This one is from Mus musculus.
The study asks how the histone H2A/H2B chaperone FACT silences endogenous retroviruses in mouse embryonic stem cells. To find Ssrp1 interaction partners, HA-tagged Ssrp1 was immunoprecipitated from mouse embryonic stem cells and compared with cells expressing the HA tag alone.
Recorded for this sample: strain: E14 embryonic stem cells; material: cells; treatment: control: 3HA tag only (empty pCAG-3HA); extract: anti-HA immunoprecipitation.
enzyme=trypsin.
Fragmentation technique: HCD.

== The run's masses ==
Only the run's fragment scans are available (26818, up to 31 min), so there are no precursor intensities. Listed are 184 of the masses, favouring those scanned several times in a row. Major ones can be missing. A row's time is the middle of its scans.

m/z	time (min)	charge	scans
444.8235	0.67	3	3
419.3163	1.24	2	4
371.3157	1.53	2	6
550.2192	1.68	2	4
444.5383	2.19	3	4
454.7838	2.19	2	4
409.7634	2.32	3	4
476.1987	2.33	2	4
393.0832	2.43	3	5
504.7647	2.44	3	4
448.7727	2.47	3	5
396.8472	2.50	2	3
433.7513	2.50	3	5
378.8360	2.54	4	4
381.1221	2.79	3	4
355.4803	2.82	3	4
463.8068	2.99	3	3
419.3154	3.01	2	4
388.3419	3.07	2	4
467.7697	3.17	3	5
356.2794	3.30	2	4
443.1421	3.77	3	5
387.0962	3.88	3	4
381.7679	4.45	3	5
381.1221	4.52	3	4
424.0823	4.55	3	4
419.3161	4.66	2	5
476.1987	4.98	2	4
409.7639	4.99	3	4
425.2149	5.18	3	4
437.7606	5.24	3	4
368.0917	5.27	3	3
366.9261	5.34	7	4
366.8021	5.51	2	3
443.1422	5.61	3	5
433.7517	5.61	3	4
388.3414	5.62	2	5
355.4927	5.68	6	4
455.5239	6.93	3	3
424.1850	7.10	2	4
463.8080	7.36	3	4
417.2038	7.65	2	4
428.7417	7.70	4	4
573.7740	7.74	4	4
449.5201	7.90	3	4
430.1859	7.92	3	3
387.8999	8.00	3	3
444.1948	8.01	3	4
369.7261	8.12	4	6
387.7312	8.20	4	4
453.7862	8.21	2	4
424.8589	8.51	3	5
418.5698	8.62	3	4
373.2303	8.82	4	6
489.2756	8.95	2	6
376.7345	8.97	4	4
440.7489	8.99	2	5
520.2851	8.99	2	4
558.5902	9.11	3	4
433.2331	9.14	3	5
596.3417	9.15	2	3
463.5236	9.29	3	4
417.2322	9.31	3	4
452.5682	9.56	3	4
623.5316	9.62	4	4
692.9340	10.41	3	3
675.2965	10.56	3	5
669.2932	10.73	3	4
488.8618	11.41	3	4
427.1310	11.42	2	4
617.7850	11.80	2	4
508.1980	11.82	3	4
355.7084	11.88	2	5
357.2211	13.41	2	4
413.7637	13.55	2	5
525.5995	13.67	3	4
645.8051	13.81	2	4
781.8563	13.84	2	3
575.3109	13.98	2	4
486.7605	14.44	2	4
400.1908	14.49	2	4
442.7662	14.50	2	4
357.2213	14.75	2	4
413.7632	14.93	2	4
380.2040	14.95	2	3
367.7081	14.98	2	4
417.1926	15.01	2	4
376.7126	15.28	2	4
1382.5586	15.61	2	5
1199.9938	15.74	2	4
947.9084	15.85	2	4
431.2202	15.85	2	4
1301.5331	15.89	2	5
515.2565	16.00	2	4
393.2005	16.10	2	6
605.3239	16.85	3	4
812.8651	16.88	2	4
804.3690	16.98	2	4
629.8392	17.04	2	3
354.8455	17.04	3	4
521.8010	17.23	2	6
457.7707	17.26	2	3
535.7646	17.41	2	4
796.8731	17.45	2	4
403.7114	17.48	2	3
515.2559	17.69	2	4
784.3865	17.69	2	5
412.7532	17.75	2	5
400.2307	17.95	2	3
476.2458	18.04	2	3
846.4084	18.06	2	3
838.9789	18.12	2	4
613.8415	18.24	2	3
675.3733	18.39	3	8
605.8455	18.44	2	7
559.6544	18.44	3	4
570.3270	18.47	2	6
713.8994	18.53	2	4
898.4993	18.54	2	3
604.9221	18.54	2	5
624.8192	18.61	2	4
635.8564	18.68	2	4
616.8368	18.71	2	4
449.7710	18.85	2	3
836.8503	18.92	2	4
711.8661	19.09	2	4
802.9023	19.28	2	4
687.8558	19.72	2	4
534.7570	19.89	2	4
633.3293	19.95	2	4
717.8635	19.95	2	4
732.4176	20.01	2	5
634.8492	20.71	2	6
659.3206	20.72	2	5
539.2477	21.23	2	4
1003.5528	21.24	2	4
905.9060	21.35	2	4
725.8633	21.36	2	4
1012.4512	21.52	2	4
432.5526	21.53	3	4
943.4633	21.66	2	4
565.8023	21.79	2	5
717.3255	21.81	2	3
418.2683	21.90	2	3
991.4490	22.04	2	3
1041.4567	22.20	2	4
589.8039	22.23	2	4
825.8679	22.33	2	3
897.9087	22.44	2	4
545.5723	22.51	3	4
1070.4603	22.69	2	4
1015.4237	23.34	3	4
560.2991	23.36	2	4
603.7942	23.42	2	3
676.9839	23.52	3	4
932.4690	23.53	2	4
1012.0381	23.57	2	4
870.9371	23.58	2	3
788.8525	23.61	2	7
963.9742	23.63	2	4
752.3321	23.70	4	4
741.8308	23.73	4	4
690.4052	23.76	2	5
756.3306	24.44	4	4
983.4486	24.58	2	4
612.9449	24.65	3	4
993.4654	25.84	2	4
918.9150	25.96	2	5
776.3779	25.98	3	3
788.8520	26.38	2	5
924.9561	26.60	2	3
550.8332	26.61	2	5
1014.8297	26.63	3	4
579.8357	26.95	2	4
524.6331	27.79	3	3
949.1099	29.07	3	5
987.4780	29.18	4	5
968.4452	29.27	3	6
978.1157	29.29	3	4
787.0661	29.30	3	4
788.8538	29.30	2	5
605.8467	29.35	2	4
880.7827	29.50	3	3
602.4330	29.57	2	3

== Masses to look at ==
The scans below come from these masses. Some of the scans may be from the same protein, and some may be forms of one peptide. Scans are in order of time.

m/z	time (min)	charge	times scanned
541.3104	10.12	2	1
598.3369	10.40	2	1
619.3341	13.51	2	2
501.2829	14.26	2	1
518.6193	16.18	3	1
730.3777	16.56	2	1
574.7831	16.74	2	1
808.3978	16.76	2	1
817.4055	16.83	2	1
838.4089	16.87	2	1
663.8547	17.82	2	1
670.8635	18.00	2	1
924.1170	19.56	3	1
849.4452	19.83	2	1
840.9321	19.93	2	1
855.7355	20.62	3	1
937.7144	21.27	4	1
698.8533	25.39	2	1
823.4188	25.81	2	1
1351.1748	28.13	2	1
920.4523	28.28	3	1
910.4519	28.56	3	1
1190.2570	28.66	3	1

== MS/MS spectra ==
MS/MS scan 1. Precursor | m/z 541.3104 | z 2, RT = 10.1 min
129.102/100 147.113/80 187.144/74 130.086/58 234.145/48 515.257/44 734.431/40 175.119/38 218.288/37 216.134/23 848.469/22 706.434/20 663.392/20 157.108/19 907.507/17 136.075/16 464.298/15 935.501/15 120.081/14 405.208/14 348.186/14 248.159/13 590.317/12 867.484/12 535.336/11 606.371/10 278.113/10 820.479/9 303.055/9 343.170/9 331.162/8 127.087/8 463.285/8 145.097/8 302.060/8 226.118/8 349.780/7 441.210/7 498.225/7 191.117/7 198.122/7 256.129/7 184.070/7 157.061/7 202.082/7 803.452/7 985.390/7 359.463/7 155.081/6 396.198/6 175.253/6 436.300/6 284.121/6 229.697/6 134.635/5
Sequences that fit: {"RPPLAAGANSK": "high"}
Annotated peaks: 129.102 y1-H2O | 130.086 y1-NH3 | 147.113 y1 | 216.134 y2-H2O | 234.145 y2 | 331.162 y3-NH3 | 348.186 y3 | 436.300 a4 | 464.298 b4 | 535.336 b5 | 606.371 b6 | 663.392 b7 | 706.434 a8 | 734.431 b8 | 820.479 a9 | 848.469 b9 | 907.507 y10-H2O | 935.501 b10

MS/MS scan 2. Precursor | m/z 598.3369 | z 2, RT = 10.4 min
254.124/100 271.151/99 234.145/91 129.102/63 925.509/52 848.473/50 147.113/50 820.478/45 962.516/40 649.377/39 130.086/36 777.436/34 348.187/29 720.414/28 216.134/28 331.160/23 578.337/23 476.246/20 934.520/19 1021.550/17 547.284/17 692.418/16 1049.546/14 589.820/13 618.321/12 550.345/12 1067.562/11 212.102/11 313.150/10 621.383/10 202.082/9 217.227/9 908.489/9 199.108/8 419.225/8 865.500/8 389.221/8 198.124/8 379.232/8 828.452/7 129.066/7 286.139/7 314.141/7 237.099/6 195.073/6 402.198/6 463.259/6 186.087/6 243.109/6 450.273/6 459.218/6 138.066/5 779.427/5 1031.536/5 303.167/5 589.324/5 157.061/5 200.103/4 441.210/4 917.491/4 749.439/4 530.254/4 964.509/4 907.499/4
Compared with scan 1, the neutral mass is about 114.05 Da heavier. Shared peaks include that scan's y1, y2 and y3. Moved by the same mass: that scan's b4 to 578.337 (b5 here), b5 to 649.377 (b6 here), b6 to 720.414 (b7 here), b7 to 777.436 (b8 here), b8 to 848.473 (b9 here).
Sequences that fit: {"NRPPLAAGANSK": "fairly high"}
Annotated peaks: 129.066 AG internal | 129.102 y1-H2O | 130.086 y1-NH3 | 147.113 y1 | 186.087 AN internal | 200.103 AAG internal | 202.082 NS internal | 216.134 y2-H2O | 234.145 y2 | 243.109 GAN internal | 254.124 b2-NH3 | 271.151 b2 | 331.160 y3-NH3 | 348.187 y3 | 379.232 PPLA internal | 389.221 b8 2+ | 402.198 y4-NH3 | 419.225 y4 | 450.273 PPLAA internal | 459.218 y5-NH3 | 463.259 y10 2+ | 476.246 y5 | 530.254 y6-NH3 | 547.284 y6 | 550.345 a5 | 578.337 b5 | 589.324 p-H2O 2+ | 589.820 p-NH3 2+ | 618.321 y7 | 621.383 a6 | 649.377 b6 | 692.418 a7 | 720.414 b7 | 749.439 a8 | 777.436 b8 | 820.478 a9 | 828.452 y9 | 848.473 b9 | 907.499 y10-H2O | 908.489 y10-NH3 | 925.509 y10 | 934.520 a10 | 962.516 b10 | 1021.550 a11 | 1031.536 b11-H2O | 1049.546 b11

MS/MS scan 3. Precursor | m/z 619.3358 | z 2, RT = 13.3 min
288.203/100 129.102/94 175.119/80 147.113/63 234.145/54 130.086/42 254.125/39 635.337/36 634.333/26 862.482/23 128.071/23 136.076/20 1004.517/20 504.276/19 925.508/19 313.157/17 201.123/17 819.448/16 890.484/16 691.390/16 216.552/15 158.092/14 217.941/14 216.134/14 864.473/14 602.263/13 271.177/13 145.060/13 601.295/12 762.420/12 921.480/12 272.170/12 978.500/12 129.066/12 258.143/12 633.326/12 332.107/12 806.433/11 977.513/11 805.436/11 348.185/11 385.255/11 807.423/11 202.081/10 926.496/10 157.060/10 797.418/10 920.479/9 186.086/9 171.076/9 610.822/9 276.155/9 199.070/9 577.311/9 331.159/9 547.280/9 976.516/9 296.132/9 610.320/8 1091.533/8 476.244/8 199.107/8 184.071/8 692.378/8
Compared with scan 2, the neutral mass is about 42.00 Da heavier. Shared peaks include scan 2's y1, y2, y3, y5, y6 and y10. Moved by the same mass: scan 2's b2 to 313.157, b6 to 691.390, b7 to 762.420, b8 to 819.448, b9 to 890.484.
Sequences that fit: {"[+42.0106]-NRPPLAAGANSK": "fairly high"}
Annotated peaks: 129.066 a1 | 129.102 y1-H2O | 130.086 y1-NH3 | 147.113 y1 | 157.060 b1 | 216.134 y2-H2O | 234.145 y2 | 296.132 b2-NH3 | 313.157 b2 | 331.159 y3-NH3 | 348.185 y3 | 476.244 y5 | 547.280 y6 | 601.295 y7-NH3 | 610.320 p-H2O 2+ | 610.822 p-NH3 2+ | 691.390 b6 | 762.420 b7 | 819.448 b8 | 862.482 a9 | 890.484 b9 | 925.508 y10 | 1004.517 b10

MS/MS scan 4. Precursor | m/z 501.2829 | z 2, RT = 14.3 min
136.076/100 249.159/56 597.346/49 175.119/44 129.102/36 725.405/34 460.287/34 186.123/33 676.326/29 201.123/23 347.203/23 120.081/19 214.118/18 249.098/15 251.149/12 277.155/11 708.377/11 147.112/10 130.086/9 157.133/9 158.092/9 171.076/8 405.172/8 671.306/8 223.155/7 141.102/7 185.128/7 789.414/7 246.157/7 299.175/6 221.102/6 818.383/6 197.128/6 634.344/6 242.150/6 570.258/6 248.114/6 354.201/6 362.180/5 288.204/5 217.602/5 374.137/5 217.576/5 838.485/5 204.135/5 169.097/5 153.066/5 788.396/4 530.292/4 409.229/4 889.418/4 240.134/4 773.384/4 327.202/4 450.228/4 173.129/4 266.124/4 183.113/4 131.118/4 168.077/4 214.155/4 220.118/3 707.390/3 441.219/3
Sequences that fit: {"YLQHLTAR": "high"}
Annotated peaks: 136.076 imm(Y) | 158.092 y1-NH3 | 175.119 y1 | 214.155 LQ-CO internal | 223.155 HL-CO internal | 242.150 LQ internal | 246.157 y2 | 249.159 a2 | 251.149 HL internal | 266.124 QH internal | 277.155 b2 | 299.175 y5 2+ | 347.203 y3 | 354.201 y6-H2O 2+ | 460.287 y4 | 597.346 y5 | 707.390 y6-H2O | 708.377 y6-NH3 | 725.405 y6 | 838.485 y7

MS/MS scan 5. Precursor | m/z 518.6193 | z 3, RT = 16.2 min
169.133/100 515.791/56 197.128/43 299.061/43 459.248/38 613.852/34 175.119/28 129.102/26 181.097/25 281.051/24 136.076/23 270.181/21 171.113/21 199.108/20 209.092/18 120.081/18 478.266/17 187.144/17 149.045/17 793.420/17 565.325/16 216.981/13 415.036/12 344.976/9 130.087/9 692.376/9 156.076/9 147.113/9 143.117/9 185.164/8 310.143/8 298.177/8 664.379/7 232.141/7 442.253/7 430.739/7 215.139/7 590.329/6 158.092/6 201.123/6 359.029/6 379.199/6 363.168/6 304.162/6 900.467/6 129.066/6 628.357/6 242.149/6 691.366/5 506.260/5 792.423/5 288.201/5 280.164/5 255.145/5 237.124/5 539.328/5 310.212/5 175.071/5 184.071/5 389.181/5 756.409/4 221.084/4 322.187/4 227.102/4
Sequences that fit: {"EPTPVLGSGASVGR[+14.0157]GR": "fairly high"}
Annotated peaks: 158.092 y1-NH3 | 175.119 y1 | 199.108 a2 | 209.092 b2-H2O | 227.102 b2 | 232.141 y2 | 270.181 VLG internal | 280.164 TPV-H2O internal | 298.177 TPV internal | 310.143 b3-H2O | 310.212 PVL internal | 430.739 y9 2+ | 442.253 y4-NH3 | 459.248 y10 2+ | 506.260 b5-H2O | 515.791 y11 2+ | 565.325 y12 2+ | 613.852 y13 2+ | 628.357 y6-NH3 | 664.379 y14 2+ | 756.409 y8-NH3 | 900.467 y10-NH3

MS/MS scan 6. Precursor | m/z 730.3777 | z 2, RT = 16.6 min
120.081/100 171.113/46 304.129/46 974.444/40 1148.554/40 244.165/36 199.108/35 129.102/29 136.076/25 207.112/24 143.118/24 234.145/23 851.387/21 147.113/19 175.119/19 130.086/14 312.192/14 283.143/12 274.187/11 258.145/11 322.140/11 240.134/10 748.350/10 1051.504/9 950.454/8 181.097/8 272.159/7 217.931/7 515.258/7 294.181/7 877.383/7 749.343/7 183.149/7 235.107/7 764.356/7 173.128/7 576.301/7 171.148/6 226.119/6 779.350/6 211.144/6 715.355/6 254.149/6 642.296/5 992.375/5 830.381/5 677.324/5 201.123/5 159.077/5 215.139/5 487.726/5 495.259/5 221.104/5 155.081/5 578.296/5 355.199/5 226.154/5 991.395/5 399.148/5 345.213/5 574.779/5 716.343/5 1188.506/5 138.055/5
Sequences that fit: {"TPLPTVSSSAENTR": "high"}
Annotated peaks: 171.113 a2 | 175.119 y1 | 181.097 b2-H2O | 199.108 b2 | 294.181 b3-H2O | 312.192 b3 | 574.779 y11 2+ | 677.324 y6 | 764.356 y7 | 851.387 y8 | 950.454 y9 | 1051.504 y10 | 1148.554 y11

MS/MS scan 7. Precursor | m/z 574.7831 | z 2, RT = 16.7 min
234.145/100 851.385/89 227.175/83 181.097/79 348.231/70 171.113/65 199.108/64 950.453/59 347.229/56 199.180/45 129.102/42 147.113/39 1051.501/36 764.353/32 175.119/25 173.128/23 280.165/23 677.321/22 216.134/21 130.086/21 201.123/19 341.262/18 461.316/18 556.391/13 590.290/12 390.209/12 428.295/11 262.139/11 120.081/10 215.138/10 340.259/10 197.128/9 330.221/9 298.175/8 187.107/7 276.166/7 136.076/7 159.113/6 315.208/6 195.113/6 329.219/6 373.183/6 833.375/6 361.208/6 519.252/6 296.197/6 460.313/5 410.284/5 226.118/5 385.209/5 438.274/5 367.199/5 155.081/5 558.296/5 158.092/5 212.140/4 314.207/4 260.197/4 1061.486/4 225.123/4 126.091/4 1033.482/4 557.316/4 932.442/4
Against scan 6, this peptide measures about 311.19 Da lighter. The peaks in common include scan 6's y1, y6, y7, y8, y9 and y10.
Sequences that fit: {"PTVSSSAENTR": "high"}
Annotated peaks: 158.092 y1-NH3 | 159.113 VS-CO internal | 171.113 a2 | 173.128 TV-CO internal | 175.119 y1 | 181.097 b2-H2O | 187.107 VS internal | 199.108 b2 | 201.123 TV internal | 276.166 y2 | 280.165 b3-H2O | 298.175 b3 | 367.199 b4-H2O | 373.183 y3-NH3 | 385.209 b4 | 390.209 y3 | 519.252 y4 | 590.290 y5 | 677.321 y6 | 764.353 y7 | 833.375 y8-H2O | 851.385 y8 | 932.442 y9-H2O | 950.453 y9 | 1033.482 y10-H2O | 1051.501 y10

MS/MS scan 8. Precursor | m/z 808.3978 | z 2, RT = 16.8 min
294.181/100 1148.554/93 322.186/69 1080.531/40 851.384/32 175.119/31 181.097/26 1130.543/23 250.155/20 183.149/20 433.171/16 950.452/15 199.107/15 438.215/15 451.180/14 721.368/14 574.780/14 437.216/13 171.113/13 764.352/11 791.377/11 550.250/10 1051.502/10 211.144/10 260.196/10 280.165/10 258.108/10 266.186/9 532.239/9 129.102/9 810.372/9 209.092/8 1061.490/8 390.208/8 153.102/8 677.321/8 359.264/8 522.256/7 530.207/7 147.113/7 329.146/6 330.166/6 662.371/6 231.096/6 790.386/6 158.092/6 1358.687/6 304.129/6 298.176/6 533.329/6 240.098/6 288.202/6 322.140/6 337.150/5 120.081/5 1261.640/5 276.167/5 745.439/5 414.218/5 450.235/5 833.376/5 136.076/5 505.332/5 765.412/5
Compared with scan 6, the neutral mass is about 156.04 Da heavier. The peaks in common include scan 6's y1, y6, y7, y8, y9, y10, y11 and y11 2+.
Sequences that fit: {"SST[-18.0106]PLPTVSSSAENTR": "medium", "S[-18.0106]STPLPTVSSSAENTR": "very low", "SS[-18.0106]TPLPTVSSSAENTR": "very low"}
Too few site-determining ions to place the modification firmly.
Annotated peaks for the leading candidate: 158.092 y1-NH3 | 175.119 y1 | 240.098 b3-H2O | 258.108 b3 | 276.167 y2 | 280.165 PTV-H2O internal | 294.181 T[-18.0106]PL internal | 298.176 PTV internal | 337.150 b4-H2O | 390.208 y3 | 450.235 b5-H2O | 574.780 y11 2+ | 677.321 y6 | 721.368 y14 2+ | 764.352 y7 | 765.412 b8 | 833.376 y8-H2O | 851.384 y8 | 950.452 y9 | 1051.502 y10 | 1130.543 y11-H2O | 1148.554 y11 | 1261.640 y12 | 1358.687 y13

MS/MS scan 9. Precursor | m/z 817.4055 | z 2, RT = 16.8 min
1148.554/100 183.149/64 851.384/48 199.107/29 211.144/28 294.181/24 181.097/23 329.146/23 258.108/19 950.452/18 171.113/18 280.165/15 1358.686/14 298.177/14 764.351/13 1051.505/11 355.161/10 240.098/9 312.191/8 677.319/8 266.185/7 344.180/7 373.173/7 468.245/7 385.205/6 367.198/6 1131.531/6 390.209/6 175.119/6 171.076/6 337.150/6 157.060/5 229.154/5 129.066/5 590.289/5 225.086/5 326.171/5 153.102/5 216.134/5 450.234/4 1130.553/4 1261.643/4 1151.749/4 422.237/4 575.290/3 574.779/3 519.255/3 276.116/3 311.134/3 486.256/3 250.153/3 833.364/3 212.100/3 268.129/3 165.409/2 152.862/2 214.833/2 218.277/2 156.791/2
Against scan 6, the neutral mass is about 174.06 Da heavier. The peaks in common include that scan's y1, y6, y7, y8, y9, y10, y11 and y11 2+. Shifted by that mass: scan 6's b2 to 373.173 (b4 here), b3 to 486.256 (b5 here).
Sequences that fit: {"SSTPLPTVSSSAENTR": "high"}
Annotated peaks: 157.060 b2-H2O | 171.113 TP-CO internal | 175.119 y1 | 181.097 TP-H2O internal | 183.149 PL-CO internal | 199.107 TP internal | 211.144 PL internal | 258.108 b3-H2O | 276.116 b3 | 280.165 PTV-H2O internal | 294.181 TPL-H2O internal | 298.177 PTV internal | 312.191 TPL internal | 355.161 b4-H2O | 373.173 b4 | 385.205 PTVS internal | 390.209 y3 | 468.245 b5-H2O | 486.256 b5 | 519.255 y4 | 574.779 y11 2+ | 590.289 y5 | 677.319 y6 | 764.351 y7 | 833.364 y8-H2O | 851.384 y8 | 950.452 y9 | 1051.505 y10 | 1130.553 y11-H2O | 1131.531 y11-NH3 | 1148.554 y11 | 1261.643 y12 | 1358.686 y13

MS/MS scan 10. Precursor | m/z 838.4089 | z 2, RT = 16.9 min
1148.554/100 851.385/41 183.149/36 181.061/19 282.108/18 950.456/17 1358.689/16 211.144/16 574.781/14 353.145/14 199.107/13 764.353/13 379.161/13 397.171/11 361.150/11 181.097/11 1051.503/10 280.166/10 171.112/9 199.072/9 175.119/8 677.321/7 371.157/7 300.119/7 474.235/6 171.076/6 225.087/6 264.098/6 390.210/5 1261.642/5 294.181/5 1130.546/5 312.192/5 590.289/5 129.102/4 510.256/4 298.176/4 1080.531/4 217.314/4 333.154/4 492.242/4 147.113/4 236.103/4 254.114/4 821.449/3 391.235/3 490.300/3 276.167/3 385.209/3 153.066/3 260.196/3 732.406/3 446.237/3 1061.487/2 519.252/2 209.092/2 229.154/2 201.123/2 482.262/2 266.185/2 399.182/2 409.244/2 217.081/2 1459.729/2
Relative to scan 9, the neutral mass is about 42.01 Da heavier. The peaks in common include that scan's y7, y8, y9, y10, y11, y11 2+, y12 and y13.
Sequences that fit: {"[+42.0106]-SSTPLPTVSSSAENTR": "fairly high"}
Annotated peaks: 171.112 TP-CO internal | 175.119 y1 | 181.097 TP-H2O internal | 183.149 PL-CO internal | 199.072 b2-H2O | 199.107 TP internal | 201.123 TV internal | 211.144 PL internal | 217.081 b2 | 276.167 y2 | 280.166 PTV-H2O internal | 294.181 TPL-H2O internal | 298.176 PTV internal | 300.119 b3-H2O | 312.192 TPL internal | 385.209 PTVS internal | 390.210 y3 | 397.171 b4-H2O | 409.244 TPLP internal | 510.256 b5-H2O | 519.252 y4 | 574.781 y11 2+ | 590.289 y5 | 677.321 y6 | 764.353 y7 | 851.385 y8 | 950.456 y9 | 1051.503 y10 | 1130.546 y11-H2O | 1148.554 y11 | 1261.642 y12 | 1358.689 y13 | 1459.729 y14

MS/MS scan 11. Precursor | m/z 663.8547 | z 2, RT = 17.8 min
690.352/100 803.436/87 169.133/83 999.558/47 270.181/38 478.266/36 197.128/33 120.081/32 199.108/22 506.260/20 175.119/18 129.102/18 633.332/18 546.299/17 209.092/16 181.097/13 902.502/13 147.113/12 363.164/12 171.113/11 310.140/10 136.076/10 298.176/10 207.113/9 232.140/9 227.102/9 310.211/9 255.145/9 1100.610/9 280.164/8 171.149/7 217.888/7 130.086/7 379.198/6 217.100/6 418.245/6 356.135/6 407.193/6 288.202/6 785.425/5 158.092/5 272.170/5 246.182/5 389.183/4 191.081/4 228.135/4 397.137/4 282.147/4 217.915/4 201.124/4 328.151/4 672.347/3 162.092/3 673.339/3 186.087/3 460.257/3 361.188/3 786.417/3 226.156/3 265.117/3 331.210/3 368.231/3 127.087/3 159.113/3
Compared with scan 5, this peptide measures about 227.14 Da lighter. The peaks in common include that scan's b2, y1 and y2.
Sequences that fit: {"EPTPVLGSGASVGR": "high"}
Annotated peaks: 158.092 y1-NH3 | 169.133 PV-CO internal | 171.113 LG internal | 175.119 y1 | 197.128 PV internal | 199.108 a2 | 209.092 b2-H2O | 227.102 b2 | 232.140 y2 | 270.181 VLG internal | 280.164 TPV-H2O internal | 298.176 TPV internal | 310.140 b3-H2O | 310.211 PVL internal | 328.151 b3 | 331.210 y3 | 407.193 b4-H2O | 418.245 y4 | 506.260 b5-H2O | 546.299 y6 | 633.332 y7 | 672.347 y8-H2O | 690.352 y8 | 785.425 y9-H2O | 786.417 y9-NH3 | 803.436 y9 | 902.502 y10 | 999.558 y11 | 1100.610 y12

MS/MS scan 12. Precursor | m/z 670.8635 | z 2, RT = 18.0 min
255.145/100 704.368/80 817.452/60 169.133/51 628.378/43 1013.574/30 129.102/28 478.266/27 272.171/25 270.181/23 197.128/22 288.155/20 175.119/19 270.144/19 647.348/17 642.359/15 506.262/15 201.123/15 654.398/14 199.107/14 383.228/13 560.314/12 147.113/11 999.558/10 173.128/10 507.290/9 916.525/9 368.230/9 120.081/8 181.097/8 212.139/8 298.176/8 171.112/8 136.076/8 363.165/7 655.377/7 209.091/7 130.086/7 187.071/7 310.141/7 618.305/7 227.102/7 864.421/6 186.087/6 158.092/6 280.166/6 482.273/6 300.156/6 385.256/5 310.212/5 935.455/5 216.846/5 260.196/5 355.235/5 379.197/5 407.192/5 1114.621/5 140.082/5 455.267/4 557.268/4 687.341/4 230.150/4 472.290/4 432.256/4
Sequences that fit: no confident match

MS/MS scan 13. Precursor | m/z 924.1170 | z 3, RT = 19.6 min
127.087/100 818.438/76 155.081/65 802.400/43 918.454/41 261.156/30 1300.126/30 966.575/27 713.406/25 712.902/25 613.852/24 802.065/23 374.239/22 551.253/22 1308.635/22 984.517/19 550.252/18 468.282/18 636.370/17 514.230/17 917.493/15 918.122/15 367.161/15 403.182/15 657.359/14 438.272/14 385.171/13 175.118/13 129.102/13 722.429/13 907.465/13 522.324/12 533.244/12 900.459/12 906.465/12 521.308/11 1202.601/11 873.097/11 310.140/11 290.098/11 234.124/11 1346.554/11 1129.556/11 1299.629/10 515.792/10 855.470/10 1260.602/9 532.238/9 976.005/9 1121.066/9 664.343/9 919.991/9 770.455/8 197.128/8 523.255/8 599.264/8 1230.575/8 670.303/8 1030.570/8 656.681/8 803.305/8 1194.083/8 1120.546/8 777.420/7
Sequences that fit: {"GPPDFSSDEEREPTPVLGSGASVGR[+14.0157]GR": "very low"}
Annotated peaks: 127.087 a2 | 155.081 b2 | 175.118 y1 | 197.128 PV internal | 234.124 b3-H2O | 290.098 SSD internal | 310.140 PPD internal | 367.161 b4 | 514.230 b5 | 515.792 y11 2+ | 613.852 y13 2+ | 712.902 y15 2+ | 713.406 y15 2+ iso1 | 777.420 y16 2+ | 855.470 y17 2+ | 900.459 y10-NH3 | 917.493 y10 | 918.122 p-H2O 3+ | 918.454 p-NH3 3+ | 919.991 y18 2+ | 976.005 y19-NH3 2+ | 984.517 y19 2+ | 1030.570 y11 | 1120.546 y22-NH3 2+ | 1194.083 y23-NH3 2+ | 1202.601 y23 2+ | 1299.629 y25-H2O 2+ | 1300.126 y25-NH3 2+ | 1308.635 y25 2+ | 1346.554 b12

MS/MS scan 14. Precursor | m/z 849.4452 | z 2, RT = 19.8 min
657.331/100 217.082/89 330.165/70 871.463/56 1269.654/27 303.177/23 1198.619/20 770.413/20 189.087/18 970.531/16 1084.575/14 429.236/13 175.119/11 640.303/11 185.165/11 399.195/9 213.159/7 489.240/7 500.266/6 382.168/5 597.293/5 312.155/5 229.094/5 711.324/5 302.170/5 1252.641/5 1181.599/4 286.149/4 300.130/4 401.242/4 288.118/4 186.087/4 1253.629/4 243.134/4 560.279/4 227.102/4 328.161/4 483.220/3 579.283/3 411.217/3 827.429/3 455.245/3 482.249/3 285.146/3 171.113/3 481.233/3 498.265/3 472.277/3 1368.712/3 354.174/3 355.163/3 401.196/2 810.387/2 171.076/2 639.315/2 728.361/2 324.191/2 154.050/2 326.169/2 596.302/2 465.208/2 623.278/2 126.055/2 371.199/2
Sequences that fit: {"SELVANNVTLPAGEQR": "high"}
Annotated peaks: 171.113 VA internal | 175.119 y1 | 185.165 LV-CO internal | 186.087 AN internal | 189.087 a2 | 213.159 LV internal | 217.082 b2 | 229.094 NN internal | 243.134 EL internal | 286.149 y2-NH3 | 300.130 ANN internal | 302.170 a3 | 303.177 y2 | 312.155 b3-H2O | 328.161 NNV internal | 330.165 b3 | 355.163 PAGE internal | 399.195 VANN internal | 401.242 a4 | 429.236 b4 | 472.277 a5 | 483.220 PAGEQ internal | 489.240 y4 | 500.266 b5 | 560.279 y5 | 596.302 b6-H2O | 597.293 b6-NH3 | 639.315 y6-H2O | 640.303 y6-NH3 | 657.331 y6 | 711.324 b7-NH3 | 728.361 b7 | 770.413 y7 | 827.429 b8 | 871.463 y8 | 970.531 y9 | 1084.575 y10 | 1181.599 y11-NH3 | 1198.619 y11 | 1269.654 y12 | 1368.712 y13

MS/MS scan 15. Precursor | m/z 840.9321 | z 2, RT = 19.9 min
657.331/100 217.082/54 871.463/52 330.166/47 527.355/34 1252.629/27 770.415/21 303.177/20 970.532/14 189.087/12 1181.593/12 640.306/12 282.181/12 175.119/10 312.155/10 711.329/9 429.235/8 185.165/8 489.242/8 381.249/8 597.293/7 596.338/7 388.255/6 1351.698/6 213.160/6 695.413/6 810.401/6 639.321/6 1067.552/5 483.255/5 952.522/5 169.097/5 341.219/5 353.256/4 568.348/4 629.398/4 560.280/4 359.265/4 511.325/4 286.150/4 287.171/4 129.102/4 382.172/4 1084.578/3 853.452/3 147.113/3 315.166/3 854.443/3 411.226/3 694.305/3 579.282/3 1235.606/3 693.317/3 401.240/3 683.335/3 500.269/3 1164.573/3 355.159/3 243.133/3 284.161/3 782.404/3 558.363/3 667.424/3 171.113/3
Compared with scan 14, this peptide measures about 17.03 Da lighter. Recurring here: that scan's y2, y4, y5, y6, y7, y8, y9 and y10. Shifted by that mass: scan 14's b7 to 711.329, b8 to 810.401, y11 to 1181.593, y12 to 1252.629, y13 to 1351.698.
Sequences that fit: {"SELVAN[-17.0265]NVTLPAGEQR": "medium"}
Annotated peaks: 169.097 PA internal | 171.113 VA internal | 175.119 y1 | 185.165 LV-CO internal | 189.087 a2 | 213.160 LV internal | 217.082 b2 | 243.133 EL internal | 282.181 LPA internal | 286.150 y2-NH3 | 303.177 y2 | 312.155 b3-H2O | 315.166 NVT internal | 330.166 b3 | 355.159 PAGE internal | 382.172 VAN[-17.0265]N internal | 401.240 a4 | 411.226 b4-H2O | 429.235 b4 | 489.242 y4 | 500.269 b5 | 560.280 y5 | 579.282 b6-H2O | 597.293 b6 | 639.321 y6-H2O | 640.306 y6-NH3 | 657.331 y6 | 683.335 a7 | 693.317 b7-H2O | 694.305 b7-NH3 | 711.329 b7 | 770.415 y7 | 782.404 a8 | 810.401 b8 | 853.452 y8-H2O | 854.443 y8-NH3 | 871.463 y8 | 952.522 y9-H2O | 970.532 y9 | 1067.552 y10-NH3 | 1084.578 y10 | 1164.573 y11-NH3 | 1181.593 y11 | 1235.606 y12-NH3 | 1252.629 y12 | 1351.698 y13

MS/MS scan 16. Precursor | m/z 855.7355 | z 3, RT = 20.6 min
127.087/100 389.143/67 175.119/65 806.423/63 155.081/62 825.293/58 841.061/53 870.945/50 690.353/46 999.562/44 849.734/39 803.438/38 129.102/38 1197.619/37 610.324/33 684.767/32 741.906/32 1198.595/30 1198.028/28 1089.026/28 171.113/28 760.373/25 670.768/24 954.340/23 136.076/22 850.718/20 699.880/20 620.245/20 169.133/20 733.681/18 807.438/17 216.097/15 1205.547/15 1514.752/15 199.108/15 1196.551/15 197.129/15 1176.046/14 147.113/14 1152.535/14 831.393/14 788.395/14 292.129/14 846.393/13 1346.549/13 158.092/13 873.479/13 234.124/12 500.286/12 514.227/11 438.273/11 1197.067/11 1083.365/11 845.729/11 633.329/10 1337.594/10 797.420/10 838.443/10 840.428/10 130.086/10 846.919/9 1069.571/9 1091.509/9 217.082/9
Compared with scan 11, this peptide measures about 1238.49 Da heavier. Recurring here: scan 11's y1, y7, y8, y9 and y11.
Sequences that fit: {"GPPDFSSDEEREPTPVLGSGASVGR plus a sodium ion in place of a proton (+21.982 Da), site not determined": "fairly high"}
Annotated peaks: 127.087 a2 | 155.081 b2 | 158.092 y1-NH3 | 169.133 PV-CO internal | 171.113 LG internal | 175.119 y1 | 197.129 PV internal | 199.108 PT internal | 216.097 SGA internal | 234.124 b3-H2O | 389.143 b4 | 500.286 y11 2+ | 620.245 b11 2+ | 633.329 y7 | 684.767 b12 2+ | 690.353 y8 | 741.906 y15 2+ | 797.420 y16-H2O 2+ | 803.438 y9 | 806.423 y16 2+ | 825.293 b8 | 849.734 p-H2O 3+ | 870.945 y17 2+ | 954.340 b9 | 999.562 y11 | 1089.026 y21 2+ | 1197.067 y23-H2O 2+

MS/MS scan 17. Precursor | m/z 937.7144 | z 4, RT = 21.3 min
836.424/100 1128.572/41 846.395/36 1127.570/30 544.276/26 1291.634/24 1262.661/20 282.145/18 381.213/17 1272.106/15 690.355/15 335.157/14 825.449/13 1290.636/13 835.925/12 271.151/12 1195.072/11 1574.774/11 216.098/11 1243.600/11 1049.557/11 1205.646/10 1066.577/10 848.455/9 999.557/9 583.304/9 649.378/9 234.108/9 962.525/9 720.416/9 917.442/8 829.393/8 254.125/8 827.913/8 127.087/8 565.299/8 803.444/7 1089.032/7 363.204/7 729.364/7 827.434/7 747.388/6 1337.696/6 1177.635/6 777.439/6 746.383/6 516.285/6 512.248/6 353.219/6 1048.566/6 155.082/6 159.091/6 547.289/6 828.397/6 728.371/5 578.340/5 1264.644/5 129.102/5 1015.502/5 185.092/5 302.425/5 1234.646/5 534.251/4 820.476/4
Sequences that fit: {"NRPPLAAGANSK[+27.9949]GPPDFSSDEEREPTPVLGSGASVGR": "low"}
Annotated peaks: 216.098 SGA internal | 254.125 b2-NH3 | 271.151 b2 | 353.219 PLAA internal | 512.248 EREP internal | 578.340 b5 | 649.378 b6 | 690.355 y8 | 720.416 b7 | 777.439 b8 | 803.444 y9 | 829.393 y24 3+ | 962.525 b10 | 999.557 y11 | 1015.502 y20 2+ | 1049.557 b11 | 1089.032 y21 2+ | 1127.570 y34 3+ | 1195.072 y23 2+ | 1205.646 b12 | 1243.600 y24 2+ | 1262.661 b13 | 1272.106 y25 2+

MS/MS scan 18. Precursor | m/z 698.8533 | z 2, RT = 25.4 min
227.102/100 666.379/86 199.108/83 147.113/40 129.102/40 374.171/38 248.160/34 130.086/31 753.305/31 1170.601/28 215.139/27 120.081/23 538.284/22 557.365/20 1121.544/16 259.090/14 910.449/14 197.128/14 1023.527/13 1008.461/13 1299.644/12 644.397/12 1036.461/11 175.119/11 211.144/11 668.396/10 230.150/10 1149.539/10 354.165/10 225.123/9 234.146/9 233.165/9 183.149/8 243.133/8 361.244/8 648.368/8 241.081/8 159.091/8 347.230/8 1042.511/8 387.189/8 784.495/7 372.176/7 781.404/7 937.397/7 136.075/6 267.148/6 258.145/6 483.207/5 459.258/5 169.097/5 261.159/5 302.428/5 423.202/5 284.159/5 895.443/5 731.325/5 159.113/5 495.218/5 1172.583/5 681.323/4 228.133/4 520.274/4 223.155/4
Sequences that fit: {"PEFLEDPSVLTK + a sodium ion in place of a proton (+21.982 Da) (site open)": "fairly high"}
Annotated peaks: 120.081 imm(F) | 129.102 y1-H2O | 130.086 y1-NH3 | 147.113 y1 | 197.128 LT-H2O internal | 199.108 a2 | 215.139 LT internal | 225.123 LE-H2O internal | 227.102 b2 | 230.150 y2-H2O | 233.165 FL-CO internal | 243.133 LE internal | 248.160 y2 | 261.159 FL internal | 284.159 PSV internal | 361.244 y3 | 374.171 b3 | 644.397 y6 | 753.305 b6 | 781.404 y7 | 910.449 y8 | 937.397 b8 | 1008.461 a9 | 1023.527 y9 | 1036.461 b9 | 1121.544 a10 | 1149.539 b10 | 1170.601 y10 | 1299.644 y11

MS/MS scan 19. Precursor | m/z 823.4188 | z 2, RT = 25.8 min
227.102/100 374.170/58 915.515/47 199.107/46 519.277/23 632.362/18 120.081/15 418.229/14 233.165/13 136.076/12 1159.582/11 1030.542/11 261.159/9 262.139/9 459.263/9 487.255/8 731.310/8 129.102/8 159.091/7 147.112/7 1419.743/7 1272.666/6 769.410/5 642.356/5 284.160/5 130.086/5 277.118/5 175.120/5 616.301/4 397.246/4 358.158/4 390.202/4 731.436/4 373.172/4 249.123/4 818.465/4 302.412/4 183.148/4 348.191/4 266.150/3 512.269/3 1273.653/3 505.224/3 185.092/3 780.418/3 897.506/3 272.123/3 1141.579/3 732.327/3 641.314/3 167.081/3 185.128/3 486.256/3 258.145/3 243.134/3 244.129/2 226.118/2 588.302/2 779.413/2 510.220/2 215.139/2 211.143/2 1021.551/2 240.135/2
Compared with scan 18, the neutral mass is about 249.13 Da heavier. The peaks in common include scan 18's b2, b3 and y1. Moved by the same mass: scan 18's y7 to 1030.542 (y9 here), y8 to 1159.582 (y10 here), y9 to 1272.666 (y11 here), y10 to 1419.743 (y12 here).
Sequences that fit: {"PEFLEDPSVLTK[+27.9949]DK": "fairly high"}
Annotated peaks: 120.081 imm(F) | 129.102 y1-H2O | 130.086 y1-NH3 | 147.112 y1 | 167.081 PS-H2O internal | 185.092 PS internal | 199.107 a2 | 215.139 LT internal | 227.102 b2 | 233.165 FL-CO internal | 240.135 TK[+27.9949]-H2O internal | 243.134 LE internal | 244.129 y2-H2O | 249.123 EF-CO internal | 258.145 TK[+27.9949] internal | 261.159 FL internal | 262.139 y2 | 266.150 PSV-H2O internal | 272.123 K[+27.9949]D internal | 277.118 EF internal | 284.160 PSV internal | 358.158 LED internal | 373.172 TK[+27.9949]D internal | 374.170 b3 | 390.202 EFL internal | 397.246 PSVL internal | 418.229 y3 | 459.263 a4 | 486.256 LTK[+27.9949]D internal | 487.255 b4 | 519.277 y4 | 588.302 a5 | 616.301 b5 | 632.362 y5 | 731.436 y6 | 818.465 y7 | 897.506 y8-H2O | 915.515 y8 | 1030.542 y9 | 1141.579 y10-H2O | 1159.582 y10 | 1272.666 y11 | 1419.743 y12

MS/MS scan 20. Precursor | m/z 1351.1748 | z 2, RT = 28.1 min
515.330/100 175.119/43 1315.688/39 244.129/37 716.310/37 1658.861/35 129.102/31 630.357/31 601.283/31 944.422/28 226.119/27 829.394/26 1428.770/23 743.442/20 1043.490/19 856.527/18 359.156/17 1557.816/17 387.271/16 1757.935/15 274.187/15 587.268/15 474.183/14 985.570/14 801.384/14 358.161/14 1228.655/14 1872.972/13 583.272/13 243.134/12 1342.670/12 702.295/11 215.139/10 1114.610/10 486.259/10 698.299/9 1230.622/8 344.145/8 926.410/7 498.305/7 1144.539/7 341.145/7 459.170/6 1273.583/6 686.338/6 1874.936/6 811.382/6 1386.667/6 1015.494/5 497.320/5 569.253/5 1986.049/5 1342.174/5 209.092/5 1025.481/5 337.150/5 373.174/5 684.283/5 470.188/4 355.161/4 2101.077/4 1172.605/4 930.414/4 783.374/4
Sequences that fit: {"LEDKDDLDVTELSNEELLDQLVR": "high"}
Annotated peaks: 175.119 y1 | 215.139 a2 | 243.134 b2 | 244.129 DK internal | 274.187 y2 | 344.145 DDL internal | 355.161 EDK-H2O internal | 358.161 b3 | 359.156 DKD internal | 373.174 EDK internal | 387.271 y3 | 459.170 DDLD internal | 474.183 DKDD internal | 486.259 b4 | 497.320 y4-H2O | 498.305 y4-NH3 | 515.330 y4 | 583.272 b5-H2O | 601.283 b5 | 630.357 y5 | 698.299 b6-H2O | 716.310 b6 | 743.442 y6 | 811.382 b7-H2O | 829.394 b7 | 856.527 y7 | 926.410 b8-H2O | 944.422 b8 | 985.570 y8 | 1015.494 a9 | 1025.481 b9-H2O | 1043.490 b9 | 1114.610 y9 | 1144.539 b10 | 1172.605 y20 2+ | 1228.655 y10 | 1273.583 b11 | 1315.688 y11 | 1342.174 p-H2O 2+ | 1342.670 p-NH3 2+ | 1386.667 b12 | 1428.770 y12 | 1557.816 y13 | 1658.861 y14 | 1757.935 y15 | 1872.972 y16 | 1986.049 y17 | 2101.077 y18

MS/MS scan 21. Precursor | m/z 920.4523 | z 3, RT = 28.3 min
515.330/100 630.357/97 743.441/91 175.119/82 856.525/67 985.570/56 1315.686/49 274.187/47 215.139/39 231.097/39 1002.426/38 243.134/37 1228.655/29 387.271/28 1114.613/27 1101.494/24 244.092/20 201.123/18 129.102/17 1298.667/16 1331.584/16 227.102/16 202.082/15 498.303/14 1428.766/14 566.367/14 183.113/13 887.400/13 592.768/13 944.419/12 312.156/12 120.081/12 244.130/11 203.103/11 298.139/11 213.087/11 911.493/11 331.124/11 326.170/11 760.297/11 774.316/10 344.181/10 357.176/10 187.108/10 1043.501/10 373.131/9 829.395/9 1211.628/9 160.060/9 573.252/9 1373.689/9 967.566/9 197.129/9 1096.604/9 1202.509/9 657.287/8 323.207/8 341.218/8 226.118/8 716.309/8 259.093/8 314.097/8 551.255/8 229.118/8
Relative to scan 20, the neutral mass is about 58.00 Da heavier. Shared peaks include that scan's y5, y6, y7, y8, y9, y10, y11 and y12. Shifted by that mass: scan 20's b6 to 774.316, b7 to 887.400, b8 to 1002.426, b9 to 1101.494, b11 to 1331.584.
Sequences that fit: {"LEDK[+58.0055]DDLDVTELSNEELLDQLVR": "medium"}
Annotated peaks: 175.119 y1 | 183.113 VT-H2O internal | 201.123 VT internal | 202.082 SN internal | 203.103 TE-CO internal | 213.087 TE-H2O internal | 215.139 a2 | 229.118 DL internal | 231.097 TE internal | 243.134 b2 | 244.092 NE internal | 259.093 EE internal | 274.187 y2 | 326.170 TEL-H2O internal | 331.124 SNE internal | 341.218 QLV internal | 344.181 TEL internal | 357.176 LDQ internal | 387.271 y3 | 498.303 y4-NH3 | 515.330 y4 | 551.255 b9 2+ | 592.768 b10-H2O 2+ | 630.357 y5 | 657.287 b11-H2O 2+ | 743.441 y6 | 774.316 b6 | 856.525 y7 | 887.400 b7 | 967.566 y8-H2O | 985.570 y8 | 1002.426 b8 | 1096.604 y9-H2O | 1101.494 b9 | 1114.613 y9 | 1211.628 y10-NH3 | 1228.655 y10 | 1298.667 y11-NH3 | 1315.686 y11 | 1331.584 b11 | 1428.766 y12

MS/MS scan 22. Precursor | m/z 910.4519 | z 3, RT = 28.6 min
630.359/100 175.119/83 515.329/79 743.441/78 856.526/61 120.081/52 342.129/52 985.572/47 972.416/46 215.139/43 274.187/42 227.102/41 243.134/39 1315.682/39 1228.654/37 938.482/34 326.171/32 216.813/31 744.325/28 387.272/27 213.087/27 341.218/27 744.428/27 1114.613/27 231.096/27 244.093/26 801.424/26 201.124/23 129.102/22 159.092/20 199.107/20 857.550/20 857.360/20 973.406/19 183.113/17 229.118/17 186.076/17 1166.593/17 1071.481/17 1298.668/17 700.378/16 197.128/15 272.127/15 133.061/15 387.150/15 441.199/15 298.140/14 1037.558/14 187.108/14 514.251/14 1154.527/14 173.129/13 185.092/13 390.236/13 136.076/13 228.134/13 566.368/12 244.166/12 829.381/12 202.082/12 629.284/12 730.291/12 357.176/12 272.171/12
Relative to scan 20, the neutral mass is about 28.00 Da heavier. Shared peaks include that scan's y4, y5, y6, y7, y8, y9, y10 and y11. Shifted by that mass: that scan's b4 to 514.251, b5 to 629.284, b8 to 972.416, b9 to 1071.481.
Sequences that fit: {"LEDK[+27.9949]DDLDVTELSNEELLDQLVR": "fairly high"}
Annotated peaks: 173.129 VT-CO internal | 175.119 y1 | 183.113 VT-H2O internal | 201.124 VT internal | 202.082 SN internal | 213.087 TE-H2O internal | 215.139 a2 | 229.118 DL internal | 231.096 TE internal | 243.134 b2 | 244.093 NE internal | 274.187 y2 | 341.218 QLV internal | 357.176 LDQ internal | 387.150 DK[+27.9949]D internal | 387.272 y3 | 514.251 b4 | 515.329 y4 | 629.284 b5 | 630.359 y5 | 743.441 y6 | 856.526 y7 | 972.416 b8 | 985.572 y8 | 1071.481 b9 | 1114.613 y9 | 1154.527 b10-H2O | 1228.654 y10 | 1298.668 y11-NH3 | 1315.682 y11

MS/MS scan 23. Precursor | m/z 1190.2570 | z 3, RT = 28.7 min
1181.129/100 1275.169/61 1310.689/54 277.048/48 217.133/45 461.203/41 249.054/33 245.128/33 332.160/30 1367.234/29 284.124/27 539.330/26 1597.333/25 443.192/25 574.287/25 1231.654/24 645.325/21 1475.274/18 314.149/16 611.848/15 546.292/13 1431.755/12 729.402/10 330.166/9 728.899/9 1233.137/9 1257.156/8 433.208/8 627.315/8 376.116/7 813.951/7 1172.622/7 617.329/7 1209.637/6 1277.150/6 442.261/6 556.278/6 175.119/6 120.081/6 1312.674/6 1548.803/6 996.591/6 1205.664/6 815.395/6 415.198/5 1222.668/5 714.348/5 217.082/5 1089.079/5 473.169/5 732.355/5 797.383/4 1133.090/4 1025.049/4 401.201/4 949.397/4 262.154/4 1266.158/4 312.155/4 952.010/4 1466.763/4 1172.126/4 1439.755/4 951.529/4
Sequences that fit: {"DC[+58.0055]VPFSELASTPSGAFFQGISFPEISTRPPLGR": "fairly high"}
Annotated peaks: 120.081 imm(F) | 175.119 y1 | 217.082 SE internal | 217.133 PF-CO internal | 245.128 PF internal | 249.054 a2 | 277.048 b2 | 312.155 SEL-H2O internal | 314.149 PFS-H2O internal | 330.166 SEL internal | 332.160 PFS internal | 376.116 b3 | 401.201 SELA internal | 442.261 y8 2+ | 461.203 PFSE internal | 473.169 b4 | 539.330 y5 | 574.287 PFSEL internal | 611.848 y11 2+ | 645.325 PFSELA internal | 728.899 y13 2+ | 729.402 y13 2+ iso1 | 813.951 y15 2+ | 949.397 b8 | 951.529 y17 2+ | 996.591 y9 | 1025.049 y18 2+ | 1089.079 y20 2+ | 1172.126 y22-H2O 2+ | 1172.622 y22-NH3 2+ | 1181.129 y22 2+ | 1205.664 y11-NH3 | 1222.668 y11 | 1231.654 y23 2+ | 1266.158 y24-H2O 2+ | 1275.169 y24 2+ | 1310.689 y25 2+ | 1367.234 y26 2+ | 1431.755 y27 2+ | 1439.755 y13-NH3 | 1466.763 y28-NH3 2+ | 1475.274 y28 2+ | 1548.803 y29 2+ | 1597.333 y30 2+

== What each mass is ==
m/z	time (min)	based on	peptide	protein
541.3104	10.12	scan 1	RPPLAAGANSK	Tmpo
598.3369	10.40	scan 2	NRPPLAAGANSK	Tmpo
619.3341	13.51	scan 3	[+42.0106]-NRPPLAAGANSK	Tmpo
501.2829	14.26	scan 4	YLQHLTAR	Tmpo
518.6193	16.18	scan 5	EPTPVLGSGASVGR[+14.0157]GR	Tmpo
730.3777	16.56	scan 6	TPLPTVSSSAENTR	Tmpo
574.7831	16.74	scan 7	PTVSSSAENTR	Tmpo
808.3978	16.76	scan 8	SST[-18.0106]PLPTVSSSAENTR (site uncertain)	Tmpo
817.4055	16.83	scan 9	SSTPLPTVSSSAENTR	Tmpo
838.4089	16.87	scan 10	[+42.0106]-SSTPLPTVSSSAENTR	Tmpo
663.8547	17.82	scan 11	EPTPVLGSGASVGR	Tmpo
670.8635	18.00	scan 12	unassigned	-
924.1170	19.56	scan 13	GPPDFSSDEEREPTPVLGSGASVGR[+14.0157]GR (only a guess)	Tmpo, if the peptide is right
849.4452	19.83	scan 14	SELVANNVTLPAGEQR	Tmpo
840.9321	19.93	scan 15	SELVAN[-17.0265]NVTLPAGEQR (uncertain)	Tmpo, if the peptide is right
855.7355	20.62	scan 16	GPPDFSSDEEREPTPVLGSGASVGR and a sodium ion in place of a proton (+21.982 Da), position not fixed by the fragments	Tmpo
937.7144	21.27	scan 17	NRPPLAAGANSK[+27.9949]GPPDFSSDEEREPTPVLGSGASVGR (only a guess)	Tmpo, if the peptide is right
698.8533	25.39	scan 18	PEFLEDPSVLTK and a sodium ion in place of a proton (+21.982 Da), position not fixed by the fragments	Tmpo
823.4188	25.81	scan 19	PEFLEDPSVLTK[+27.9949]DK	Tmpo
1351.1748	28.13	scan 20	LEDKDDLDVTELSNEELLDQLVR	Tmpo
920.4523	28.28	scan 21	LEDK[+58.0055]DDLDVTELSNEELLDQLVR (uncertain)	Tmpo, if the peptide is right
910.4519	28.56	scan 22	LEDK[+27.9949]DDLDVTELSNEELLDQLVR	Tmpo
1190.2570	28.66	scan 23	DC[+58.0055]VPFSELASTPSGAFFQGISFPEISTRPPLGR	Tmpo

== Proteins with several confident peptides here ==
- Scans 1, 2, 3, 4, 5, 6, 7, 8, 9, 10, 11, 14, 16, 18, 19, 20, 22 and 23: 14 peptides of Lamina-associated polypeptide 2, isoforms alpha/zeta (Tmpo, Q61033). These scans cover residues 2-15, 18-33, 41-87, 103-125, 157-172 and 201-233 of its 693 residues. Scans 13, 15, 17 and 21 may belong here too.